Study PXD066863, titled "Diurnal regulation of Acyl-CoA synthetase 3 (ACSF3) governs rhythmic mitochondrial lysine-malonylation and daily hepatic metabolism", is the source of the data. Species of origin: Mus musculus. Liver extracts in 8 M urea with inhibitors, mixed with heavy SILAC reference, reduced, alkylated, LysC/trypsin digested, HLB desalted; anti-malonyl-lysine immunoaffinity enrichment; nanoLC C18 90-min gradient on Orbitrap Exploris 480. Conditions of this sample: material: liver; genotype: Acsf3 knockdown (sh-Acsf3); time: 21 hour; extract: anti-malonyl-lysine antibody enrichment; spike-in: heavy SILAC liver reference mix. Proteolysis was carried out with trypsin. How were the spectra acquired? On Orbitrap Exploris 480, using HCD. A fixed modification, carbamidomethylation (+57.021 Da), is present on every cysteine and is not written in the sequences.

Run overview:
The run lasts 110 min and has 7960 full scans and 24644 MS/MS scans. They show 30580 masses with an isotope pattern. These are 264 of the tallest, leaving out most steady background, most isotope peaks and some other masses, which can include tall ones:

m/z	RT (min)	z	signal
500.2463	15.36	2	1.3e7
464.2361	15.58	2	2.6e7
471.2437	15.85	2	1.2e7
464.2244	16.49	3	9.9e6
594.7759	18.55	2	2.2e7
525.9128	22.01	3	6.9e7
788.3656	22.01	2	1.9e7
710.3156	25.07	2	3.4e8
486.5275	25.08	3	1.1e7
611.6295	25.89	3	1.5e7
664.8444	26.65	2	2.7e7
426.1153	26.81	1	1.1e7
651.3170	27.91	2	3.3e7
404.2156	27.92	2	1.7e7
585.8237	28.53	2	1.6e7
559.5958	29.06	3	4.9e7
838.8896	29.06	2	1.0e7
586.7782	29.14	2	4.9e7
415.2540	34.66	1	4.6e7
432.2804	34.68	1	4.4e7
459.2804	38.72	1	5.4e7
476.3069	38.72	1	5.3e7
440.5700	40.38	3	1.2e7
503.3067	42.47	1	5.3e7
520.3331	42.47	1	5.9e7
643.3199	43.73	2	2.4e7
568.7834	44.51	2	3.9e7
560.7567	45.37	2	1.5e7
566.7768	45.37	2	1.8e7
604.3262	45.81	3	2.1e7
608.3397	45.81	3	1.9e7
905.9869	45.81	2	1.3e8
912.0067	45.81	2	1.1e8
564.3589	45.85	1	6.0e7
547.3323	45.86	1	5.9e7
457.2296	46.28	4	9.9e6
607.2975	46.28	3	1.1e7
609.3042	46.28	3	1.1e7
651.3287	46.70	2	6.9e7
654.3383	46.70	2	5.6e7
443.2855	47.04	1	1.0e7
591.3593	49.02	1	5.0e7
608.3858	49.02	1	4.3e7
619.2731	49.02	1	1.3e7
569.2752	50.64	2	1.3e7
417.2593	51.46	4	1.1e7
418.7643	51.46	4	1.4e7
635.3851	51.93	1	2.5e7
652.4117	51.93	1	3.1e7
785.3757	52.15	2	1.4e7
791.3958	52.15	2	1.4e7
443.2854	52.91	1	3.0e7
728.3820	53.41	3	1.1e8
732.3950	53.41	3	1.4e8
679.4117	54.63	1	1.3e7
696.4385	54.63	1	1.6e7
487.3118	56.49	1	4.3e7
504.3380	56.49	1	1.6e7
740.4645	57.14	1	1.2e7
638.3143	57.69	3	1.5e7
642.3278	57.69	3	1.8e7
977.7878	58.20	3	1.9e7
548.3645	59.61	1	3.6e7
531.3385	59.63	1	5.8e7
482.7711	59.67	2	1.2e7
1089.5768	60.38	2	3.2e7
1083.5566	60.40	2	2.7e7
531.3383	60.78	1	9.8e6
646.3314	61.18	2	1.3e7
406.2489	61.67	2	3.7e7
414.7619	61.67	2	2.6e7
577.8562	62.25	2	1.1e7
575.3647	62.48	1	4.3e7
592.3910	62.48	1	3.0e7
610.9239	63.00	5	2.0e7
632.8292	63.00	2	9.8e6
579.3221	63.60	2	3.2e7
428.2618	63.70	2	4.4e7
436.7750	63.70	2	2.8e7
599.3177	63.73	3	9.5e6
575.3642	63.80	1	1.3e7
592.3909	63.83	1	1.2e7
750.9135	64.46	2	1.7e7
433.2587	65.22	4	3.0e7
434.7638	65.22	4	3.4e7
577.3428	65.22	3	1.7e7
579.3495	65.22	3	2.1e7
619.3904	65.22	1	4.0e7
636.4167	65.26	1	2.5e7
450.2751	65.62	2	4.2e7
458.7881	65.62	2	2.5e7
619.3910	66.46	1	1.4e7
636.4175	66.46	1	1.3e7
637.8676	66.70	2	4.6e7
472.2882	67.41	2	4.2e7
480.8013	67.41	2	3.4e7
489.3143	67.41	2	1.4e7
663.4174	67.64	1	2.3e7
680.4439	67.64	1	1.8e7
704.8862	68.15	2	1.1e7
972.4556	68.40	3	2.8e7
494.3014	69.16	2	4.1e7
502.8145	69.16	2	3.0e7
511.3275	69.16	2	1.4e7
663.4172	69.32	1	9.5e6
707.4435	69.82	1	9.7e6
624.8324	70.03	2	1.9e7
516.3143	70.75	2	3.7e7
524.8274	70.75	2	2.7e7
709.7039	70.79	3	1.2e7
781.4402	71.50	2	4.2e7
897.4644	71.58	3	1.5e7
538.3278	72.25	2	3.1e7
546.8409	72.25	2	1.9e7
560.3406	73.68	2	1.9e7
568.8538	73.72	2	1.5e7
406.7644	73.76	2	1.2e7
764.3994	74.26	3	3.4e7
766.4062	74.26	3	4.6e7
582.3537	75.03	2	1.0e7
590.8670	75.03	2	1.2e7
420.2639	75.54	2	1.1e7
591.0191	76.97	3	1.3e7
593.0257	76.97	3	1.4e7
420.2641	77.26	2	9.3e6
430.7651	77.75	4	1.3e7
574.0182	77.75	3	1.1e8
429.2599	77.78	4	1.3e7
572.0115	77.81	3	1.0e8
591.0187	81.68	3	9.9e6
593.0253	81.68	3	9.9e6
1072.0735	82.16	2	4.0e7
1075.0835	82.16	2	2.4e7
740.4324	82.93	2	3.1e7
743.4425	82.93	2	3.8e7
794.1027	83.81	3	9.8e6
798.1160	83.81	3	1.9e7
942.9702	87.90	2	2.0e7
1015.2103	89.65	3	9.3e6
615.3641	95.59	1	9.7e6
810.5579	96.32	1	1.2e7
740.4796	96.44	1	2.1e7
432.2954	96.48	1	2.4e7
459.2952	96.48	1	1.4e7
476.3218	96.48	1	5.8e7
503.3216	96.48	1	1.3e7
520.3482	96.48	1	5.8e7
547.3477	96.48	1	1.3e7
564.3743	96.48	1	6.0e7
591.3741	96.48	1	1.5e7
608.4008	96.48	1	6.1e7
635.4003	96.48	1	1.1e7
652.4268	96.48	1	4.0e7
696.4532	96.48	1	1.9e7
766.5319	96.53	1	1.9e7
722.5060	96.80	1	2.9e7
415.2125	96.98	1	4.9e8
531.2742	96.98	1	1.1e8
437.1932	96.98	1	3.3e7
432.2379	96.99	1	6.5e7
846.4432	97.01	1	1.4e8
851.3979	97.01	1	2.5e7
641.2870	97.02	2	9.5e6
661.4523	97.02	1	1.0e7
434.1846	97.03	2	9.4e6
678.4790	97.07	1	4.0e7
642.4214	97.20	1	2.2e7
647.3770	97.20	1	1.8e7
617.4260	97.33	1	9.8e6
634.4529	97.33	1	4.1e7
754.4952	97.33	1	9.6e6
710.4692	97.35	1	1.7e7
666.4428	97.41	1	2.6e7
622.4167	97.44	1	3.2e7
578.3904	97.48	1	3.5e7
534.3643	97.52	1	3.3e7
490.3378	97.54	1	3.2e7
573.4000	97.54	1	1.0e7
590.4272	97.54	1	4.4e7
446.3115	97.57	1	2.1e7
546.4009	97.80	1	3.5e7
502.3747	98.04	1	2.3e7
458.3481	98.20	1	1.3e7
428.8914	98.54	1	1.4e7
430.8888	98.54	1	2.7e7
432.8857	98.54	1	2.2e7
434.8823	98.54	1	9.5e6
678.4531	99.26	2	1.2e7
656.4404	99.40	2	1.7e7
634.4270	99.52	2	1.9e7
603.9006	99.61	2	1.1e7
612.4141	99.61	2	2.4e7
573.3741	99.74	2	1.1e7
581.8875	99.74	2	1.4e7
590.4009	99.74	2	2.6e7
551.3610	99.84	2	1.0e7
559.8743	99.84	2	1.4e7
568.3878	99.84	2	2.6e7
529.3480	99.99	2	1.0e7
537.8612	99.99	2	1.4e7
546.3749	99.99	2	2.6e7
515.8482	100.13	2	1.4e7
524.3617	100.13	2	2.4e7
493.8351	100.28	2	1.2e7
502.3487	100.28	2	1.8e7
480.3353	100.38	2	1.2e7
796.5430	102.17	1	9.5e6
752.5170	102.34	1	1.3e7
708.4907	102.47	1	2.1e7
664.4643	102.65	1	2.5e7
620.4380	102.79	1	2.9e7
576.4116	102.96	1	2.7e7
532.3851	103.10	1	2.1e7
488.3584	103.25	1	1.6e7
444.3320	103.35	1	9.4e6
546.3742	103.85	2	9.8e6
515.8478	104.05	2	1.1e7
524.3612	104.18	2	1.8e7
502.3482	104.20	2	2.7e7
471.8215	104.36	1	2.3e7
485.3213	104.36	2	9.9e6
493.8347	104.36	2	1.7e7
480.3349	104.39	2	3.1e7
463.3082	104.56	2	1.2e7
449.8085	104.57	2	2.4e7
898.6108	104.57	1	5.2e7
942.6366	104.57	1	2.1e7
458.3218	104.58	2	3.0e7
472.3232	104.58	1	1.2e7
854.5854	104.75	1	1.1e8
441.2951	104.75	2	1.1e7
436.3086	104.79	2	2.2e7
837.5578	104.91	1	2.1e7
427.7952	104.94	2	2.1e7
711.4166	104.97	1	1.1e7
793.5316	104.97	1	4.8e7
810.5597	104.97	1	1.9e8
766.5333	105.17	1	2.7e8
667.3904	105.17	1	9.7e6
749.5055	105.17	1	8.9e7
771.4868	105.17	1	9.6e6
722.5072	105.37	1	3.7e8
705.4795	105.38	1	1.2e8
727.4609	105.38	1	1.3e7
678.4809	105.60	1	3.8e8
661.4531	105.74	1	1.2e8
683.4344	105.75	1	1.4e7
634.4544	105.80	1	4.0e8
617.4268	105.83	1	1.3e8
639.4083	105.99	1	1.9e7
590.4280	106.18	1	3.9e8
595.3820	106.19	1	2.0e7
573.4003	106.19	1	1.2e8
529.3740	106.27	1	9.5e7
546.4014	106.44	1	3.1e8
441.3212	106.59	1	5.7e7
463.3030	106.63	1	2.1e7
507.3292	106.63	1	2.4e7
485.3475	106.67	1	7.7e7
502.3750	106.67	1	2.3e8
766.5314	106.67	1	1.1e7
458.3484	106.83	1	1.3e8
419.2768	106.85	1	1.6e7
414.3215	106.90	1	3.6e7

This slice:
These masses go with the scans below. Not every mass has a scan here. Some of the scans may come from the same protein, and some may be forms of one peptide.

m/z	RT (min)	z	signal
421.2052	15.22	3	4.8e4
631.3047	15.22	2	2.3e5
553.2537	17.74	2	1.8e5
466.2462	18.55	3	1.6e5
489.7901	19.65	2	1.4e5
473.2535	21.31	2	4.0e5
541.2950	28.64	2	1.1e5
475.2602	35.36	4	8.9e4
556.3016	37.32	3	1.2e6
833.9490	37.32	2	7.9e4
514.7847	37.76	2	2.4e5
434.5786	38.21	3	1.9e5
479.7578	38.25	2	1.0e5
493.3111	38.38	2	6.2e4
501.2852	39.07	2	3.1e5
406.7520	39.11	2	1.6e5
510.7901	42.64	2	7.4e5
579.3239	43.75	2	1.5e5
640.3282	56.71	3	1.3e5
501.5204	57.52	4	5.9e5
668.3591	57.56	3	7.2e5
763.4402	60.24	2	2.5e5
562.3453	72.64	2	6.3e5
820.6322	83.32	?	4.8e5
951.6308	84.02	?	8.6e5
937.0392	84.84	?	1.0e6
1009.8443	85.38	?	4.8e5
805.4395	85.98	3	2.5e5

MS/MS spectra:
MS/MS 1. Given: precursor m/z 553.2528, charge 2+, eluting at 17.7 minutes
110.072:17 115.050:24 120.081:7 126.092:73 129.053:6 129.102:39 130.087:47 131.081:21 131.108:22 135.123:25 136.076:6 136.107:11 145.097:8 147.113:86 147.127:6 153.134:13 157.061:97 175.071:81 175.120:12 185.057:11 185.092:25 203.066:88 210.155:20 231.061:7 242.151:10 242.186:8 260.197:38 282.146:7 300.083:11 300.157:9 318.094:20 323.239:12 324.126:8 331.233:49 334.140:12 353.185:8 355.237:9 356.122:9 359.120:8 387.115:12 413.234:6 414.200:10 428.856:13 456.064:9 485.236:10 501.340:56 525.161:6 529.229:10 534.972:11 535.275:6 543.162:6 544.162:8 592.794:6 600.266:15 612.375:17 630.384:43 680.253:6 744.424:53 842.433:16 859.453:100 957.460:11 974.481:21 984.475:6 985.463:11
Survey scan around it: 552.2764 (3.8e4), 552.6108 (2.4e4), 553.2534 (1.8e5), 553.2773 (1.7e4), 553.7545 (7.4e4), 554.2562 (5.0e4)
Candidate peptides:
1. SDDNEK(mal)ALK (prob. 98%)
From: Adenylate kinase 2, mitochondrial (Ak2, Q9WTP6)
Peaks accounted for: 147.11 (y1), 260.20 (y2), 331.23 (y3), 203.07 (b2), 318.09 (b3), 129.10 (y1-H2O), 130.09 (y1-NH3), 242.19 (y2-H2O), 185.06 (b2-H2O), 300.08 (b3-H2O), 175.07 (a2), 359.12 (int(DNE))

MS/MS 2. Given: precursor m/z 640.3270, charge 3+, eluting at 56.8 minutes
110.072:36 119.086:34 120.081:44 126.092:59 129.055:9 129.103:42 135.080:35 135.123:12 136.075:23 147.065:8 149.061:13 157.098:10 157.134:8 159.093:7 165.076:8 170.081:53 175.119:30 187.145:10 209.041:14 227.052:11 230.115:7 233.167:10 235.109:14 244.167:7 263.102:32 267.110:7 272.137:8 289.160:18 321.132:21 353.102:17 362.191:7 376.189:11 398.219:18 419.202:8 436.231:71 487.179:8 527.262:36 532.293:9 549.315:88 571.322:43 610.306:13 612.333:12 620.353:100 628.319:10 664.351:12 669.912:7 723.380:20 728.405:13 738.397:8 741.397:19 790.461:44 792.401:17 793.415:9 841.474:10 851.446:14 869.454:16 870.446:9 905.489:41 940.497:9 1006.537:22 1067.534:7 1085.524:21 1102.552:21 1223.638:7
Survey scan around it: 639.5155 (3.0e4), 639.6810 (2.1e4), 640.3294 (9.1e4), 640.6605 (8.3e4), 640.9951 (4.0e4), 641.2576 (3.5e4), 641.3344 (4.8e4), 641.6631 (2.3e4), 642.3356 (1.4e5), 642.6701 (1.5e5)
Candidate peptides:
1. IFHELTQTDK(mal)ALFNR (prob. 99%)
From: C-1-tetrahydrofolate synthase, cytoplasmic (Mthfd1, Q922D8)
Peaks accounted for: 175.12 (y1), 289.16 (y2), 436.23 (y3), 549.32 (y4), 620.35 (y5), 398.22 (b3), 527.26 (b4), 741.40 (b6), 869.45 (b7), 1085.52 (b9), 272.14 (y2-NH3), 419.20 (y3-NH3), 532.29 (y4-NH3), 723.38 (b6-H2O), 851.45 (b7-H2O), 233.17 (a2), 230.12 (int(TQ)), 267.11 (int(HE)), 110.07 (imm(H)), 120.08 (imm(F))

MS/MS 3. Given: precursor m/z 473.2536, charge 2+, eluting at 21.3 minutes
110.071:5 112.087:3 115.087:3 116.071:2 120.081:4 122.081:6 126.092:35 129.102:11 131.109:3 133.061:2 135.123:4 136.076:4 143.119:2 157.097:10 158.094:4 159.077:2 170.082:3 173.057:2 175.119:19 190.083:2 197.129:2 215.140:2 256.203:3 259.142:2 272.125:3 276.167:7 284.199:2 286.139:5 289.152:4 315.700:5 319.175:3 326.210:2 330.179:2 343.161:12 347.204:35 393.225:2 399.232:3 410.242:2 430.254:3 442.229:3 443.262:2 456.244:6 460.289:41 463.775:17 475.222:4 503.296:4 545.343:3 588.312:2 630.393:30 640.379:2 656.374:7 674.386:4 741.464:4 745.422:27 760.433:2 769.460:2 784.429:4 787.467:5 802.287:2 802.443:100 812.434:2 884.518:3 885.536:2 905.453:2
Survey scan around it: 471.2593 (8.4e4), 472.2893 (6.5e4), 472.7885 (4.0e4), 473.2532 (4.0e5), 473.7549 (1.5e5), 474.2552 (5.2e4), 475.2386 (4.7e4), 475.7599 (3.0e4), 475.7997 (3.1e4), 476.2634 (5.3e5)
Candidate peptides:
1. VGDK(mal)IATR (prob. 99%)
From: Transketolase (Tkt, P40142)
Peaks accounted for: 175.12 (y1), 276.17 (y2), 347.20 (y3), 460.29 (y4), 674.39 (y5), 157.10 (b2), 272.13 (b3), 158.09 (y1-NH3), 259.14 (y2-NH3), 330.18 (y3-NH3), 443.26 (y4-NH3), 656.37 (y5-H2O), 129.10 (a2), 112.09 (imm(R-NH3))

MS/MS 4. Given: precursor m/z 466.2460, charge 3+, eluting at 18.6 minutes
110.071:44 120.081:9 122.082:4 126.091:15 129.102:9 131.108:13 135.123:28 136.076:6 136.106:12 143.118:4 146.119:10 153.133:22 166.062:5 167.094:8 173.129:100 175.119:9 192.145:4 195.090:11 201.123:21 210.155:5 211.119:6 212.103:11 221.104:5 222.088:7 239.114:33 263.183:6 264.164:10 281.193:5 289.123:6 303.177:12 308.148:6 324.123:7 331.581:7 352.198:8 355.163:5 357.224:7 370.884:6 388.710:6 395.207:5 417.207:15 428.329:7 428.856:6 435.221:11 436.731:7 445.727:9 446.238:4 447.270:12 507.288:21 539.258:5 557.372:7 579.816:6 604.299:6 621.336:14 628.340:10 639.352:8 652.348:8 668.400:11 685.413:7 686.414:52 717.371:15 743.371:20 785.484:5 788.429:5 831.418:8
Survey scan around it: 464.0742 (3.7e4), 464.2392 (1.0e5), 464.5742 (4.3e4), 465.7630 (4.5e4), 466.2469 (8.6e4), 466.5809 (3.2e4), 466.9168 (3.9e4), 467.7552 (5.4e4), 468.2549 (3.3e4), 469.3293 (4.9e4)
Candidate peptides:
1. THLSLSHNPEQK(+6) (prob. 99%)
From: C-1-tetrahydrofolate synthase, cytoplasmic (Mthfd1, Q922D8)
Peaks accounted for: 153.13 (y1), 281.19 (y2), 507.29 (y4), 621.34 (y5), 579.82 (y10^2), 239.11 (b2), 352.20 (b3), 639.35 (b6), 388.71 (b7^2), 445.73 (b8^2), 135.12 (y1-H2O), 136.11 (y1-NH3), 263.18 (y2-H2O), 264.16 (y2-NH3), 604.30 (y5-NH3), 221.10 (b2-H2O), 211.12 (a2), 355.16 (int(PEQ)), 110.07 (imm(H))

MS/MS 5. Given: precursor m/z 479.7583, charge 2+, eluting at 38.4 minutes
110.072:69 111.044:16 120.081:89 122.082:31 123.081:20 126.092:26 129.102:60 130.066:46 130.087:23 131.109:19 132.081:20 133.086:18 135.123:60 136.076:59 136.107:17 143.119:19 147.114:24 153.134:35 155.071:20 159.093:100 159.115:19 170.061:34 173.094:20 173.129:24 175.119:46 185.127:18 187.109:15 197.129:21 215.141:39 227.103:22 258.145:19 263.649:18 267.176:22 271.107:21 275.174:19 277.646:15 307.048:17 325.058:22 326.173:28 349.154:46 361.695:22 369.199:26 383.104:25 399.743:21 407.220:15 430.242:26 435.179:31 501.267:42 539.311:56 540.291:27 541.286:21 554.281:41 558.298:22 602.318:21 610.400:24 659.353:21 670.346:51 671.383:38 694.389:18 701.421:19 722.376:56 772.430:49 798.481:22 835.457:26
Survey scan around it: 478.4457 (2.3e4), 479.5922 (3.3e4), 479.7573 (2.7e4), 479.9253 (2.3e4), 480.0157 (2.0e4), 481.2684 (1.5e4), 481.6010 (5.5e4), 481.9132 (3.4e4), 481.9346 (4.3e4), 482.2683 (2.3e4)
Candidate peptides:
1. WTIQYNK(+6) (prob. 98%)
From: C-1-tetrahydrofolate synthase, cytoplasmic (Mthfd1, Q922D8)
Peaks accounted for: 153.13 (y1), 267.18 (y2), 430.24 (y3), 558.30 (y4), 671.38 (y5), 772.43 (y6), 135.12 (y1-H2O), 136.11 (y1-NH3), 540.29 (y4-H2O), 136.08 (imm(Y)), 159.09 (imm(W))

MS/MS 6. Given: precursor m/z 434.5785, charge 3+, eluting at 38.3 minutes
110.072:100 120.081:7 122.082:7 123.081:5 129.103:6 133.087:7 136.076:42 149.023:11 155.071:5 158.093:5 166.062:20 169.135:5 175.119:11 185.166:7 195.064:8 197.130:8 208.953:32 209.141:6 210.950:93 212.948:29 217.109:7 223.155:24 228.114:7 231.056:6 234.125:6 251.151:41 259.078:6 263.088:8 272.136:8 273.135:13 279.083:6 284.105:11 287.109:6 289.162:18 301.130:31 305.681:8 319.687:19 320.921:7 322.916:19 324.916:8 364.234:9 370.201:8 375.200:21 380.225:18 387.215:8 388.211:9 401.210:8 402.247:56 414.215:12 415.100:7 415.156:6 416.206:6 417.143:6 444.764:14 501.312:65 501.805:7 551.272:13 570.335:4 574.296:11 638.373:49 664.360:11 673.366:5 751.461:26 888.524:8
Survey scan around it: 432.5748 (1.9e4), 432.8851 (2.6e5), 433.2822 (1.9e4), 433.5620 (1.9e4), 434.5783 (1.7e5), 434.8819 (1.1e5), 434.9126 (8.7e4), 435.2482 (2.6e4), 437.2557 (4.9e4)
Candidate peptides:
1. YHLHIHVLGGR (prob. 50%)
2. YHIHLHVLGGR (prob. 50%)
From: Adenosine 5'-monophosphoramidase HINT1 (Hint1, P70349) (or a close relative)
Fragments explained for the first candidate: 175.12 (y1), 289.16 (y3), 402.25 (y4), 501.31 (y5), 638.37 (y6), 319.69 (y6^2), 751.46 (y7), 888.52 (y8), 444.76 (y8^2), 380.23 (y10^3), 301.13 (b2), 414.22 (b3), 551.27 (b4), 664.36 (b5), 401.21 (b6^2), 158.09 (y1-NH3), 272.14 (y3-NH3), 273.14 (a2), 223.16 (int(HL-CO)), 251.15 (int(HL)), 364.23 (int(LHI)), 388.21 (int(HLH)), 110.07 (imm(H)), 136.08 (imm(Y))

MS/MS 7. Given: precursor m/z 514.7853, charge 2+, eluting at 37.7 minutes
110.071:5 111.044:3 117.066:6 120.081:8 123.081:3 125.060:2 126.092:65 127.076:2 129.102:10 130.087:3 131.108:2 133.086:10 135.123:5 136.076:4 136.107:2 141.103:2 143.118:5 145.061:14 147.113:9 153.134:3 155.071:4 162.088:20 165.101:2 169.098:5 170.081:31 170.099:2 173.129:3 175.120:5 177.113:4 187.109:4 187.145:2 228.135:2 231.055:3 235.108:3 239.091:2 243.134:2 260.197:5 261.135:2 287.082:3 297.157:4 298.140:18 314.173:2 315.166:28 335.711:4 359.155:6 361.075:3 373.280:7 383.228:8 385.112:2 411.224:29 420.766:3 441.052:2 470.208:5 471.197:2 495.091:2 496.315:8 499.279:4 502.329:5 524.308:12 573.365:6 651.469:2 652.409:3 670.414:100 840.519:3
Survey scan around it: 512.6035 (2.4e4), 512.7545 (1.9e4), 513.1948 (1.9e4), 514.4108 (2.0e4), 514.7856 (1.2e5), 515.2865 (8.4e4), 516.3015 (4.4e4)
Candidate peptides:
1. SGK(mal)PAELLK (prob. 99%)
From: Transketolase (Tkt, P40142)
Peaks accounted for: 147.11 (y1), 260.20 (y2), 373.28 (y3), 502.33 (y4), 573.37 (y5), 670.41 (y6), 335.71 (y6^2), 145.06 (b2), 359.16 (b3), 129.10 (y1-H2O), 130.09 (y1-NH3), 652.41 (y6-H2O), 117.07 (a2), 298.14 (int(PAE)), 314.17 (int(AEL)), 411.22 (int(PAEL)), 524.31 (int(PAELL))

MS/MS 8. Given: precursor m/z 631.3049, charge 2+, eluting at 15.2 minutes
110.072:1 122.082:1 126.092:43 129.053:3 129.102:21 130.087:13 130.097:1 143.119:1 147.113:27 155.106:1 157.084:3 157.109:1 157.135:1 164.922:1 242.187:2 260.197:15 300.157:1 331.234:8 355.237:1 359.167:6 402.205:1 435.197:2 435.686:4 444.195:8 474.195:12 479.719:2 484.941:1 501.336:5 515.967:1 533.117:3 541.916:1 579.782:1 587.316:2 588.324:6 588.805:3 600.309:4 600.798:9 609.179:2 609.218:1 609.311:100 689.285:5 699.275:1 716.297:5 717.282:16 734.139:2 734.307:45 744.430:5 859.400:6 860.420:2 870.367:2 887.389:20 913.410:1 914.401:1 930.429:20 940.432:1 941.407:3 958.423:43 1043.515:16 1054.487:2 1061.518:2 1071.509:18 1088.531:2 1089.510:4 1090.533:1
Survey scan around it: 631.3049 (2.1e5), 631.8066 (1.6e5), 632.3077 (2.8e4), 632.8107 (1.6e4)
Against scan 1, this peptide measures about 156.10 Da heavier. Recurring here: that scan's y1, y2 and y3. Shifted by that mass: that scan's b2 to 359.17 (b3 here), b3 to 474.20 (b4 here).
Candidate peptides:
1. RSDDNEK(mal)ALK (prob. 99%)
From: Adenylate kinase 2, mitochondrial (Ak2, Q9WTP6)
Peaks accounted for: 147.11 (y1), 260.20 (y2), 331.23 (y3), 359.17 (b3), 474.20 (b4), 717.28 (b6), 129.10 (y1-H2O), 130.09 (y1-NH3), 242.19 (y2-H2O), 699.28 (b6-H2O), 689.29 (a6)

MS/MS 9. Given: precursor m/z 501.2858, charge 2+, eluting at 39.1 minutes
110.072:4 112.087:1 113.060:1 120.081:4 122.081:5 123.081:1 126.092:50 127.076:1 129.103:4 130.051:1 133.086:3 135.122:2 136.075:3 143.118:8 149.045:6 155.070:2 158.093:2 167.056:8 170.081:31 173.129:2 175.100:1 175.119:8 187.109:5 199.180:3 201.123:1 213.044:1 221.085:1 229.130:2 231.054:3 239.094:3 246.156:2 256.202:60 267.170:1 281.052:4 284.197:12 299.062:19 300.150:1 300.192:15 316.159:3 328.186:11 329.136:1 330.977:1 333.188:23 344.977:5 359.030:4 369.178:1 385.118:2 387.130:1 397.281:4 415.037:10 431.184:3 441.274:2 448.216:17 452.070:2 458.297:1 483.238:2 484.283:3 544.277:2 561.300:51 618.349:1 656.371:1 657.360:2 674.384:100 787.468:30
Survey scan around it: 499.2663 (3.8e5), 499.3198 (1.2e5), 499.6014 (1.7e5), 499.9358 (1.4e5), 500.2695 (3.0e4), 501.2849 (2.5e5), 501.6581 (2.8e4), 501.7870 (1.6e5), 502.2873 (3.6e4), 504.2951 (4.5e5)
Candidate peptides:
1. K(mal)LILDSAR (prob. 99%)
From: Transketolase (Tkt, P40142)
Peaks accounted for: 175.12 (y1), 246.16 (y2), 333.19 (y3), 448.22 (y4), 561.30 (y5), 674.38 (y6), 787.47 (y7), 328.19 (b2), 441.27 (b3), 158.09 (y1-NH3), 229.13 (y2-NH3), 316.16 (y3-NH3), 431.18 (y4-NH3), 544.28 (y5-NH3), 656.37 (y6-H2O), 657.36 (y6-NH3), 187.11 (a1), 300.19 (a2), 112.09 (imm(R-NH3))

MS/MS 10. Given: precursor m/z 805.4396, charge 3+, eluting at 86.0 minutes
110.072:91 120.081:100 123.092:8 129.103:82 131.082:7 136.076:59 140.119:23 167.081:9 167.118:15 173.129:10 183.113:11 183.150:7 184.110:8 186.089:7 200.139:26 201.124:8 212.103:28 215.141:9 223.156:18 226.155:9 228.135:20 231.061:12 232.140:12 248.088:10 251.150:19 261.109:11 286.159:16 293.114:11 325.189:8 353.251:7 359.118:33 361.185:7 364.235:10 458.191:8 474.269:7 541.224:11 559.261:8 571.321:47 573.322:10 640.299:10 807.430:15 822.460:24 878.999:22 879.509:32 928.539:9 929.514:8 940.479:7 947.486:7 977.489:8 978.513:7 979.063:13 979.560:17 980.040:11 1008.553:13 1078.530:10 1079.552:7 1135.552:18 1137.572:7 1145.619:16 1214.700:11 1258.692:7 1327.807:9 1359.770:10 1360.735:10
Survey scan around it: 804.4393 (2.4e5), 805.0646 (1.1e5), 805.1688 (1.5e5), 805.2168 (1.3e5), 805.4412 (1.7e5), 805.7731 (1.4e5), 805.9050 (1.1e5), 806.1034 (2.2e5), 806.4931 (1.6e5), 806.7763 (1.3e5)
Candidate peptides:
1. DDQVTVIGAGVTLHEALAAAESLK(+6) (prob. 90%)
From: Transketolase (Tkt, P40142)
Peaks accounted for: 353.25 (y3), 879.51 (y9), 1008.55 (y10), 1145.62 (y11), 573.32 (y11^2), 1258.69 (y12), 1359.77 (y13), 822.46 (y17^2), 879.00 (y18^2), 928.54 (y19^2), 979.06 (y20^2), 231.06 (b2), 359.12 (b3), 458.19 (b4), 541.22 (b5-H2O), 640.30 (b6-H2O), 186.09 (int(GAG)), 228.14 (int(AGV)), 110.07 (imm(H)), 979.56 (y20^2 M+1)

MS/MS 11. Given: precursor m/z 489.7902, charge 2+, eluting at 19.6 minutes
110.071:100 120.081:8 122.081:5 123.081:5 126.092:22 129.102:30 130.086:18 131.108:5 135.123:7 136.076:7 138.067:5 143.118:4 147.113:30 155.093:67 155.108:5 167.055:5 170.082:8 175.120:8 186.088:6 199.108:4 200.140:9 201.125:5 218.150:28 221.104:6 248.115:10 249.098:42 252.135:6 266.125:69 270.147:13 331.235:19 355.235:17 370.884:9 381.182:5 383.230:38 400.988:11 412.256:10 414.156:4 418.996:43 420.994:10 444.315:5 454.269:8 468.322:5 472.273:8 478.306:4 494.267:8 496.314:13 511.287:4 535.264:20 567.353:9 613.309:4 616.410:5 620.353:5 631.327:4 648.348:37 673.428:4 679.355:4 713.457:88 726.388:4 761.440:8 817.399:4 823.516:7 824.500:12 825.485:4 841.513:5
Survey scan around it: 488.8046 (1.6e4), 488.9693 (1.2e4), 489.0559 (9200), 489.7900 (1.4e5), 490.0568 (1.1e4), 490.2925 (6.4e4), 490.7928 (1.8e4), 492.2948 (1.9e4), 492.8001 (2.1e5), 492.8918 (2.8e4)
Candidate peptides:
1. HQPTAIIAK (prob. 99%)
From: Transketolase (Tkt, P40142)
Peaks accounted for: 147.11 (y1), 218.15 (y2), 331.24 (y3), 444.32 (y4), 616.41 (y6), 713.46 (y7), 841.51 (y8), 266.13 (b2), 535.26 (b5), 648.35 (b6), 761.44 (b7), 129.10 (y1-H2O), 130.09 (y1-NH3), 200.14 (y2-H2O), 201.13 (y2-NH3), 823.52 (y8-H2O), 824.50 (y8-NH3), 412.26 (y8-H2O^2), 248.12 (b2-H2O), 249.10 (b2-NH3), 631.33 (b6-NH3), 620.35 (a6), 199.11 (int(PT)), 252.14 (int(PTA-H2O)), 270.15 (int(PTA)), 383.23 (int(PTAI)), 496.31 (int(PTAII)), 567.35 (int(PTAIIA)), 110.07 (imm(H))

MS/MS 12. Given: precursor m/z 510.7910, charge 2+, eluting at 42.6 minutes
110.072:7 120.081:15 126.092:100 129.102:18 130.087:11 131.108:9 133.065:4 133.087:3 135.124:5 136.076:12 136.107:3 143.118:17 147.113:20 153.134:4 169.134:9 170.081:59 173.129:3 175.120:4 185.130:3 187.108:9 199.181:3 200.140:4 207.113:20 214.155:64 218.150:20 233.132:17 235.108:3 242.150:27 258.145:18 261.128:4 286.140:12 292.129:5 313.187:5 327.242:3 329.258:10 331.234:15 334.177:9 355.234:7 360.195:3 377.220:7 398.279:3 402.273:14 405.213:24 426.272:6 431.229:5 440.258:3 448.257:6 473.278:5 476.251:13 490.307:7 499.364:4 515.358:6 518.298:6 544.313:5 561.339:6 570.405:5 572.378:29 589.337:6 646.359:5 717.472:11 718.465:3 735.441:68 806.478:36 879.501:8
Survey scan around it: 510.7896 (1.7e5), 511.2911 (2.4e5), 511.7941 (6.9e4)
Candidate peptides:
1. K(mal)AYGLALAK (prob. 99%)
From: Transketolase (Tkt, P40142)
Peaks accounted for: 147.11 (y1), 218.15 (y2), 331.23 (y3), 402.27 (y4), 515.36 (y5), 572.38 (y6), 735.44 (y7), 806.48 (y8), 286.14 (b2), 129.10 (y1-H2O), 130.09 (y1-NH3), 200.14 (y2-H2O), 187.11 (a1), 258.15 (a2), 242.15 (int(GLA)), 292.13 (int(AYG)), 334.18 (int(YGL)), 355.23 (int(GLAL)), 405.21 (int(AYGL)), 136.08 (imm(Y))

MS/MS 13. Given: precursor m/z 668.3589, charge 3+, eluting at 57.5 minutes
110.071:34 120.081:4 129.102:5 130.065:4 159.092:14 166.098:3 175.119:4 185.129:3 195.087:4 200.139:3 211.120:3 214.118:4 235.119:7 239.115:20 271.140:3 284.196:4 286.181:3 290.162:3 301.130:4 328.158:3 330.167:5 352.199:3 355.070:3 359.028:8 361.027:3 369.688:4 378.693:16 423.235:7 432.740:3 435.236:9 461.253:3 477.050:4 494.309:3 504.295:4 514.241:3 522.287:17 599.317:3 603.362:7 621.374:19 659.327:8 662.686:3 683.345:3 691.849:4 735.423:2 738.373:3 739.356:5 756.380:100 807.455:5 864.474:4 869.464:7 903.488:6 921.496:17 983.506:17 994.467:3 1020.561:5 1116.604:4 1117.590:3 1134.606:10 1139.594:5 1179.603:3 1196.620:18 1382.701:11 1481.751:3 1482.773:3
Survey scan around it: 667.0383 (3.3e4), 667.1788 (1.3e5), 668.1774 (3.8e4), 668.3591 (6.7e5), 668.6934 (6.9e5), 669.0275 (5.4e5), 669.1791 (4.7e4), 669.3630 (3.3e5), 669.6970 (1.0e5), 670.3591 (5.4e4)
Candidate peptides:
1. HTIAVVWGGVNIPHSPYR (prob. 99%)
From: Filamin-B (Flnb, Q80X90)
Peaks accounted for: 175.12 (y1), 435.24 (y3), 659.33 (y5), 330.17 (y5^2), 756.38 (y6), 378.69 (y6^2), 869.46 (y7), 983.51 (y8), 1139.59 (y10), 1196.62 (y11), 1382.70 (y12), 691.85 (y12^2), 239.12 (b2), 352.20 (b3), 423.24 (b4), 621.37 (b6), 807.46 (b7), 864.47 (b8), 432.74 (b8^2), 921.50 (b9), 461.25 (b9^2), 1020.56 (b10), 1134.61 (b11), 738.37 (y6-H2O), 739.36 (y6-NH3), 369.69 (y6-H2O^2), 1179.60 (y11-NH3), 683.35 (y12-NH3^2), 504.30 (b5-H2O), 603.36 (b6-H2O), 903.49 (b9-H2O), 1116.60 (b11-H2O), 1117.59 (b11-NH3), 211.12 (a2), 662.69 (p-NH3^3), 185.13 (int(IA)), 214.12 (int(VN)), 235.12 (int(PH)), 271.14 (int(GVN)), 284.20 (int(IAV)), 301.13 (int(WGG)), 110.07 (imm(H)), 159.09 (imm(W))

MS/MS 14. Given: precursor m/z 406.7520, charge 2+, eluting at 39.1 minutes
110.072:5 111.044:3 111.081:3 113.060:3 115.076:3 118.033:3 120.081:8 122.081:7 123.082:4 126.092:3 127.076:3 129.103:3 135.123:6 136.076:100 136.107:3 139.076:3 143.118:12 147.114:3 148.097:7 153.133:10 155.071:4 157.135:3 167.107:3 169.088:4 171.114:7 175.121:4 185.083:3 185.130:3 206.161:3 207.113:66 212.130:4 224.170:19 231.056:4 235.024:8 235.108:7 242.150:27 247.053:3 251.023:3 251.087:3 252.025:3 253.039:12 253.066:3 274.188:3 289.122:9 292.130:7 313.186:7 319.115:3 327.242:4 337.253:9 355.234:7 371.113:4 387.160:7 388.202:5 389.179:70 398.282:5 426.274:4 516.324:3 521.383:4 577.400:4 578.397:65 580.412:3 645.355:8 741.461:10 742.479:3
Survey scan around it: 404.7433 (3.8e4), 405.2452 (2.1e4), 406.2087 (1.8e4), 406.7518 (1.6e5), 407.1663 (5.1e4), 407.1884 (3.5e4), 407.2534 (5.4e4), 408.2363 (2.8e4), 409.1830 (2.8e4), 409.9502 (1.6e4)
Candidate peptides:
1. AYGLALAK(+6) (prob. 99%)
From: Transketolase (Tkt, P40142) (or a close relative)
Peaks accounted for: 153.13 (y1), 224.17 (y2), 337.25 (y3), 578.40 (y6), 741.46 (y7), 235.11 (b2), 292.13 (b3), 135.12 (y1-H2O), 136.11 (y1-NH3), 206.16 (y2-H2O), 207.11 (a2), 143.12 (int(GL-CO)), 157.14 (int(LA-CO)), 171.11 (int(GL)), 185.13 (int(LA)), 242.15 (int(GLA)), 355.23 (int(GLAL)), 136.08 (imm(Y))

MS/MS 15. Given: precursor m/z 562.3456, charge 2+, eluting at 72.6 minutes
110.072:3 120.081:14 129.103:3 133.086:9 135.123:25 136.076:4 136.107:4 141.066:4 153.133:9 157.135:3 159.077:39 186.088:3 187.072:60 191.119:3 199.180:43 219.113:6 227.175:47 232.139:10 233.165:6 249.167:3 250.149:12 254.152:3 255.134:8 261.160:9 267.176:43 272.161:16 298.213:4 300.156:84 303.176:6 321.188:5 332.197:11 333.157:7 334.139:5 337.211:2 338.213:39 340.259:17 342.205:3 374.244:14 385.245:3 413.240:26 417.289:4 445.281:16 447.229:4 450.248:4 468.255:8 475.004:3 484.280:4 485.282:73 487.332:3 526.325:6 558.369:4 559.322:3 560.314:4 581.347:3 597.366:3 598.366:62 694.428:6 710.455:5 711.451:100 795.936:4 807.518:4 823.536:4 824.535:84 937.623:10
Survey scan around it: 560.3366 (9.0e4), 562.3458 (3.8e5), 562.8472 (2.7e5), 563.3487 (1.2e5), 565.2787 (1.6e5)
Candidate peptides:
1. DALLLIFANK(+6) (prob. 50%)
2. DAIILIFANK(+6) (prob. 50%)
From: E3 ubiquitin-protein ligase TRIM23 (Trim23, Q8BGX0) (or a close relative)
Fragments explained for the first candidate: 153.13 (y1), 267.18 (y2), 338.21 (y3), 485.28 (y4), 598.37 (y5), 711.45 (y6), 824.54 (y7), 937.62 (y8), 187.07 (b2), 300.16 (b3), 413.24 (b4), 526.33 (b5), 135.12 (y1-H2O), 136.11 (y1-NH3), 249.17 (y2-H2O), 250.15 (y2-NH3), 321.19 (y3-NH3), 468.26 (y4-NH3), 694.43 (y6-NH3), 159.08 (a2), 272.16 (a3), 385.25 (a4), 186.09 (int(AN)), 191.12 (int(FA-CO)), 199.18 (int(LL-CO)), 219.11 (int(FA)), 227.18 (int(LL)), 233.17 (int(IF-CO)), 261.16 (int(IF)), 298.21 (int(ALL)), 332.20 (int(IFA)), 333.16 (int(FAN)), 340.26 (int(LLL)), 374.24 (int(LIF)), 445.28 (int(LIFA)), 487.33 (int(LLIF)), 120.08 (imm(F))

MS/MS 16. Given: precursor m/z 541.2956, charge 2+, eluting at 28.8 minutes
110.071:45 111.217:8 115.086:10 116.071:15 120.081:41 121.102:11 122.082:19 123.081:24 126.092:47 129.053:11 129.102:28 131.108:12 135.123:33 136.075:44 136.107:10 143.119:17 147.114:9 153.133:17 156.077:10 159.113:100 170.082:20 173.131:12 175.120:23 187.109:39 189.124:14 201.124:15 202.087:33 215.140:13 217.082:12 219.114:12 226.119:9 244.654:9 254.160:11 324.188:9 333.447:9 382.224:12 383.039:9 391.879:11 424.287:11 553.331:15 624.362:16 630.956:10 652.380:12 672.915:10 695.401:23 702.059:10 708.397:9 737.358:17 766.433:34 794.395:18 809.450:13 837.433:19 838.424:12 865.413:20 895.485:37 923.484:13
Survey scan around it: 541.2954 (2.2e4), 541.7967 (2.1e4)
Candidate peptides:
1. SVEAAAELSAK(+6) (prob. 99%)
From: Ptms protein (Ptms, Q66JR8)
Peaks accounted for: 153.13 (y1), 424.29 (y4), 553.33 (y5), 624.36 (y6), 695.40 (y7), 766.43 (y8), 895.49 (y9), 187.11 (b2), 135.12 (y1-H2O), 136.11 (y1-NH3), 159.11 (a2)

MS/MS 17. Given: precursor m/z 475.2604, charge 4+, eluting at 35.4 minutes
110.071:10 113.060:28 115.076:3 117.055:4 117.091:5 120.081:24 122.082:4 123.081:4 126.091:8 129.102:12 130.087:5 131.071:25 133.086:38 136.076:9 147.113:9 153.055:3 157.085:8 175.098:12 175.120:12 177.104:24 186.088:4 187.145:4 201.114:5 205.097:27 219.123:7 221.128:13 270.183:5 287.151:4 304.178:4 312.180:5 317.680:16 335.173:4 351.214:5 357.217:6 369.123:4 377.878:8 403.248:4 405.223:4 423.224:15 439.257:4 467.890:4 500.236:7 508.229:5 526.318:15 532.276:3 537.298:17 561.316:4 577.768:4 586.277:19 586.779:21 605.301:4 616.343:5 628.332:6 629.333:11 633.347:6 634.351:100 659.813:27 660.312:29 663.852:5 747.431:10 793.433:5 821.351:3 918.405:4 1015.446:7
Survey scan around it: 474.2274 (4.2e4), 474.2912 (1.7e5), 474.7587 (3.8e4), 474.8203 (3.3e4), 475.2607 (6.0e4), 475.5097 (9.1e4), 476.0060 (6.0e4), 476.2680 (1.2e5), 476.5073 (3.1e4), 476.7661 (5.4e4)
Candidate peptides: no peptide assigned

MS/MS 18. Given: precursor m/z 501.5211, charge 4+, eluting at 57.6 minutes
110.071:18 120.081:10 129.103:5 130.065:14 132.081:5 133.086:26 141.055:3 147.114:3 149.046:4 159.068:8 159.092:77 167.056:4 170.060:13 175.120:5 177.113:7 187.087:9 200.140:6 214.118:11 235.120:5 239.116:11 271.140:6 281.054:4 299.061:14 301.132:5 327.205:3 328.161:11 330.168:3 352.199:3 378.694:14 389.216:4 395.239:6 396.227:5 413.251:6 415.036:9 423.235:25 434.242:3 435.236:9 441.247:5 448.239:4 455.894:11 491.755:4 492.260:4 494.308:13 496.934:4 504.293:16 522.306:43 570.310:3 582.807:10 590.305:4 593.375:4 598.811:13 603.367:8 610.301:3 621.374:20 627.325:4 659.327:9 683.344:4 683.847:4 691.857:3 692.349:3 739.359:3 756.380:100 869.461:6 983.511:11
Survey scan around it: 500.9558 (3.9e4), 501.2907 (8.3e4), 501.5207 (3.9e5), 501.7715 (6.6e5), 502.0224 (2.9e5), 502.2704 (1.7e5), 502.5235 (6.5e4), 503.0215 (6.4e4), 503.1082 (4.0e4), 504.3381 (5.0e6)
Same neutral mass as scan 13, at another charge and at about the same time. Recurring here: that scan's y3, y5, y5^2, y6, y6^2, y7, y8 and y12^2.
Candidate peptides:
1. HTIAVVWGGVNIPHSPYR (prob. 99%)
From: Filamin-B (Flnb, Q80X90)
Peaks accounted for: 175.12 (y1), 435.24 (y3), 659.33 (y5), 330.17 (y5^2), 756.38 (y6), 378.69 (y6^2), 869.46 (y7), 983.51 (y8), 492.26 (y8^2), 570.31 (y10^2), 598.81 (y11^2), 691.86 (y12^2), 239.12 (b2), 352.20 (b3), 423.24 (b4), 522.31 (b5), 621.37 (b6), 739.36 (y6-NH3), 590.31 (y11-NH3^2), 683.34 (y12-NH3^2), 504.29 (b5-H2O), 603.37 (b6-H2O), 395.24 (a4), 494.31 (a5), 593.38 (a6), 214.12 (int(VN)), 235.12 (int(PH)), 271.14 (int(GVN)), 301.13 (int(WGG)), 327.21 (int(VNI)), 328.16 (int(GGVN)), 110.07 (imm(H)), 159.09 (imm(W)), 683.85 (y12-NH3^2 M+1)

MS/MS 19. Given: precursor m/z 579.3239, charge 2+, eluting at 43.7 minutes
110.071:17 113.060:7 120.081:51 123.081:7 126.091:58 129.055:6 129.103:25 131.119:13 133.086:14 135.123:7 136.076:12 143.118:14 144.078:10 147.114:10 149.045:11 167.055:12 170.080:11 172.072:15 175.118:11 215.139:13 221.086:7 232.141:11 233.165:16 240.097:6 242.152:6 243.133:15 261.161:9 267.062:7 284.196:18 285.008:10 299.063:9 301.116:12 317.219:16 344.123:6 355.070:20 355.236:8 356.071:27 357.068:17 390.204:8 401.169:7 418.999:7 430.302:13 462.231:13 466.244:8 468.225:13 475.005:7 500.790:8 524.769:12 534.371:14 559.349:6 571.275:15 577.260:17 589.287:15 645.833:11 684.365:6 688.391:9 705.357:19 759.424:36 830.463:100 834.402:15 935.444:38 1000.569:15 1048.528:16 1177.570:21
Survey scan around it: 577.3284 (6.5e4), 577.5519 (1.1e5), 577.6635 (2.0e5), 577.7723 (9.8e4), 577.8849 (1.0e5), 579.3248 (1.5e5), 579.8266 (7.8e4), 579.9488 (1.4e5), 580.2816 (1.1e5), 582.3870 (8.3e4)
Candidate peptides:
1. LK(mal)AAEEIGIK (prob. 99%)
From: C-1-tetrahydrofolate synthase, cytoplasmic (Mthfd1, Q922D8)
Peaks accounted for: 147.11 (y1), 317.22 (y3), 430.30 (y4), 559.35 (y5), 688.39 (y6), 759.42 (y7), 830.46 (y8), 129.10 (y1-H2O)

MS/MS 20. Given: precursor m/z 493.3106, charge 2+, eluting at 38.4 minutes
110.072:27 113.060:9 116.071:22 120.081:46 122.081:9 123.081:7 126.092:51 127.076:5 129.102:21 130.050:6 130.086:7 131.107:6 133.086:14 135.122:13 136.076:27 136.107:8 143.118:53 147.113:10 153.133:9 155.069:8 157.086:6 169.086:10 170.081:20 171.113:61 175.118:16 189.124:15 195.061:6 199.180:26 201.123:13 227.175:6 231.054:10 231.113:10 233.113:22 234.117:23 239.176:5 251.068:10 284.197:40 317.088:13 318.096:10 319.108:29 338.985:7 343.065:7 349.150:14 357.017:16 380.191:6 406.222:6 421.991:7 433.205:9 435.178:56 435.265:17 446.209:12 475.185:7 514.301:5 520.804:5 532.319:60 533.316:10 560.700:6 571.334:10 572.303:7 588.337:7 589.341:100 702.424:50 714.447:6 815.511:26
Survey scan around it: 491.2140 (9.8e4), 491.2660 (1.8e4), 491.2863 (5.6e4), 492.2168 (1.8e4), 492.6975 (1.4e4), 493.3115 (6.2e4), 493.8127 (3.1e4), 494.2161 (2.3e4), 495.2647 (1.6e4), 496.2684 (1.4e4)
Candidate peptides:
1. AVLLGPPGAGK(+6) (prob. 99%)
From: Adenylate kinase 2, mitochondrial (Ak2, Q9WTP6)
Peaks accounted for: 153.13 (y1), 435.27 (y5), 532.32 (y6), 589.34 (y7), 702.42 (y8), 815.51 (y9), 171.11 (b2), 284.20 (b3), 135.12 (y1-H2O), 136.11 (y1-NH3), 143.12 (a2), 380.19 (int(PPGAG))

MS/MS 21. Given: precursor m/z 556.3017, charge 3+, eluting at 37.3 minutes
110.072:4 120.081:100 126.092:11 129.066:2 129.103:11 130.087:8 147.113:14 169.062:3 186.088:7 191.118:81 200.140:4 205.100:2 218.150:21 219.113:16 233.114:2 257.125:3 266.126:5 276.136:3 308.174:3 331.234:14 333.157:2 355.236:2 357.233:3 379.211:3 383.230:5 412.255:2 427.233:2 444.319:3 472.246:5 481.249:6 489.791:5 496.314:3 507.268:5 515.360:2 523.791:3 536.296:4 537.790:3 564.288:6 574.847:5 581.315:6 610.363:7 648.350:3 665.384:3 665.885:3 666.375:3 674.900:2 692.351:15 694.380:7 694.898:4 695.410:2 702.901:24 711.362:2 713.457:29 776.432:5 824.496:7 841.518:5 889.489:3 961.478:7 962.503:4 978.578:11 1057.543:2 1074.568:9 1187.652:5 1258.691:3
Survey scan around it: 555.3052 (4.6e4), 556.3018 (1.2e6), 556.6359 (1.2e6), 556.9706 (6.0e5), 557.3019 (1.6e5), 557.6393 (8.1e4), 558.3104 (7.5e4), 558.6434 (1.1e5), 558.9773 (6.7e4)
Relative to scan 11, this peptide measures about 688.32 Da heavier. Recurring here: that scan's y1, y2, y3, y4, y7 and y8.
Candidate peptides:
1. AFGQAK(mal)HQPTAIIAK (prob. 99%)
From: Transketolase (Tkt, P40142)
Peaks accounted for: 147.11 (y1), 218.15 (y2), 331.23 (y3), 444.32 (y4), 515.36 (y5), 713.46 (y7), 357.23 (y7^2), 841.52 (y8), 978.58 (y9), 489.79 (y9^2), 219.11 (b2), 276.14 (b3), 129.10 (y1-H2O), 130.09 (y1-NH3), 200.14 (y2-H2O), 824.50 (y8-NH3), 412.26 (y8-H2O^2), 191.12 (a2), 186.09 (int(GQ)), 205.10 (int(FG)), 257.13 (int(GQA)), 266.13 (int(HQ)), 333.16 (int(FGQ)), 383.23 (int(PTAI)), 496.31 (int(PTAII)), 110.07 (imm(H)), 120.08 (imm(F))

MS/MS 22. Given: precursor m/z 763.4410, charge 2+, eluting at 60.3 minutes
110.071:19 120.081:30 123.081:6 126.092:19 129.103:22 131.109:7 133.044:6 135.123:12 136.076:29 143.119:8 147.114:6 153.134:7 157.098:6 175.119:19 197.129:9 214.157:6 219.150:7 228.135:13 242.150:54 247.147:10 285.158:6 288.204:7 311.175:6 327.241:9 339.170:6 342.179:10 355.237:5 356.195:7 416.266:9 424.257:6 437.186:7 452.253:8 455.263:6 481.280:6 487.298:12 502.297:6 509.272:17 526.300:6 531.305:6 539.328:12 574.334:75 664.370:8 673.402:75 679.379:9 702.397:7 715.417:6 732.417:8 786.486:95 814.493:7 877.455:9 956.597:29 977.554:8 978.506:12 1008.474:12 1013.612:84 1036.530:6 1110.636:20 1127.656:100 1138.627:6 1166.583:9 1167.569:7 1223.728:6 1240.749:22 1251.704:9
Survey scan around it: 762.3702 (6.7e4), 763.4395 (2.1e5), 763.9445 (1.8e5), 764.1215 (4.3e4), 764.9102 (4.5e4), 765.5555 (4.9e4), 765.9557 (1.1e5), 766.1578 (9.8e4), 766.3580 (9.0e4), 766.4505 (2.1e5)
Candidate peptides:
1. AGILNGK(mal)LVSAQIR (prob. 90%)
From: C-1-tetrahydrofolate synthase, cytoplasmic (Mthfd1, Q922D8)
Peaks accounted for: 175.12 (y1), 288.20 (y2), 416.27 (y3), 487.30 (y4), 574.33 (y5), 673.40 (y6), 786.49 (y7), 242.15 (b3), 355.24 (b4), 526.30 (b6), 452.25 (b5-NH3), 509.27 (b6-NH3), 214.16 (a3), 327.24 (a4), 285.16 (int(LNG))

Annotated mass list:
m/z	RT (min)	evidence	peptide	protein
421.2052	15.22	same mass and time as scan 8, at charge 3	RSDDNEK(mal)ALK	Ak2
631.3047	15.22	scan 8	RSDDNEK(mal)ALK	Ak2
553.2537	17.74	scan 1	SDDNEK(mal)ALK	Ak2
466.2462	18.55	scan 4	THLSLSHNPEQK(+6)	Mthfd1
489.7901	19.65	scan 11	HQPTAIIAK	Tkt
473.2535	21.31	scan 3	VGDK(mal)IATR	Tkt
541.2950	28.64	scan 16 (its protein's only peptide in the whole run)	SVEAAAELSAK(+6)	Ptms (rests on one peptide)
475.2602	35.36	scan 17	not assigned	-
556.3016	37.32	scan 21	AFGQAK(mal)HQPTAIIAK	Tkt
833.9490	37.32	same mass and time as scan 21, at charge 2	AFGQAK(mal)HQPTAIIAK	Tkt
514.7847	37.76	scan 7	SGK(mal)PAELLK	Tkt
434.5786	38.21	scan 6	YHLHIHVLGGR (I or L uncertain)	Hint1 (or a close relative)
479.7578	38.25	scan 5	WTIQYNK(+6)	Mthfd1
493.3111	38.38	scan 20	AVLLGPPGAGK(+6)	Ak2
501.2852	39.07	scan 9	K(mal)LILDSAR	Tkt
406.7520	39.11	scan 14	AYGLALAK(+6)	Tkt (or a close relative)
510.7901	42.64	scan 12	K(mal)AYGLALAK	Tkt
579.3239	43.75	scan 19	LK(mal)AAEEIGIK	Mthfd1
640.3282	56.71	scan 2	IFHELTQTDK(mal)ALFNR	Mthfd1
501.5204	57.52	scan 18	HTIAVVWGGVNIPHSPYR	Flnb
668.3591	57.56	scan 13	HTIAVVWGGVNIPHSPYR	Flnb
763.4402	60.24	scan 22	AGILNGK(mal)LVSAQIR	Mthfd1
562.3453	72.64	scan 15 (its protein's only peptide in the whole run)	DALLLIFANK(+6) (I or L uncertain)	Trim23 (or a close relative) (rests on one peptide)
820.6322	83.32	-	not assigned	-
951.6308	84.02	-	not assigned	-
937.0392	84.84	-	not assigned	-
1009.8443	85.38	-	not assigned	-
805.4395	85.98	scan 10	DDQVTVIGAGVTLHEALAAAESLK(+6)	Tkt

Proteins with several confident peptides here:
- Scans 1, 8 and 20: 3 peptides of Adenylate kinase 2, mitochondrial (Ak2, Q9WTP6). These scans cover residues 18-28 and 175-184 of its 239 residues.
- Scans 2, 4, 5, 19 and 22: 5 peptides of C-1-tetrahydrofolate synthase, cytoplasmic (Mthfd1, Q922D8). These scans cover residues 4-17, 57-66, 303-309, 464-478 and 867-878 of its 935 residues.
- Scans 3, 7, 9, 10, 11, 12, 14 and 21: 8 peptides of Transketolase (Tkt, P40142). These scans cover residues 227-241, 311-327, 500-523, 543-550 and 595-603 of its 623 residues. 1 of the peptides could also come from a close relative.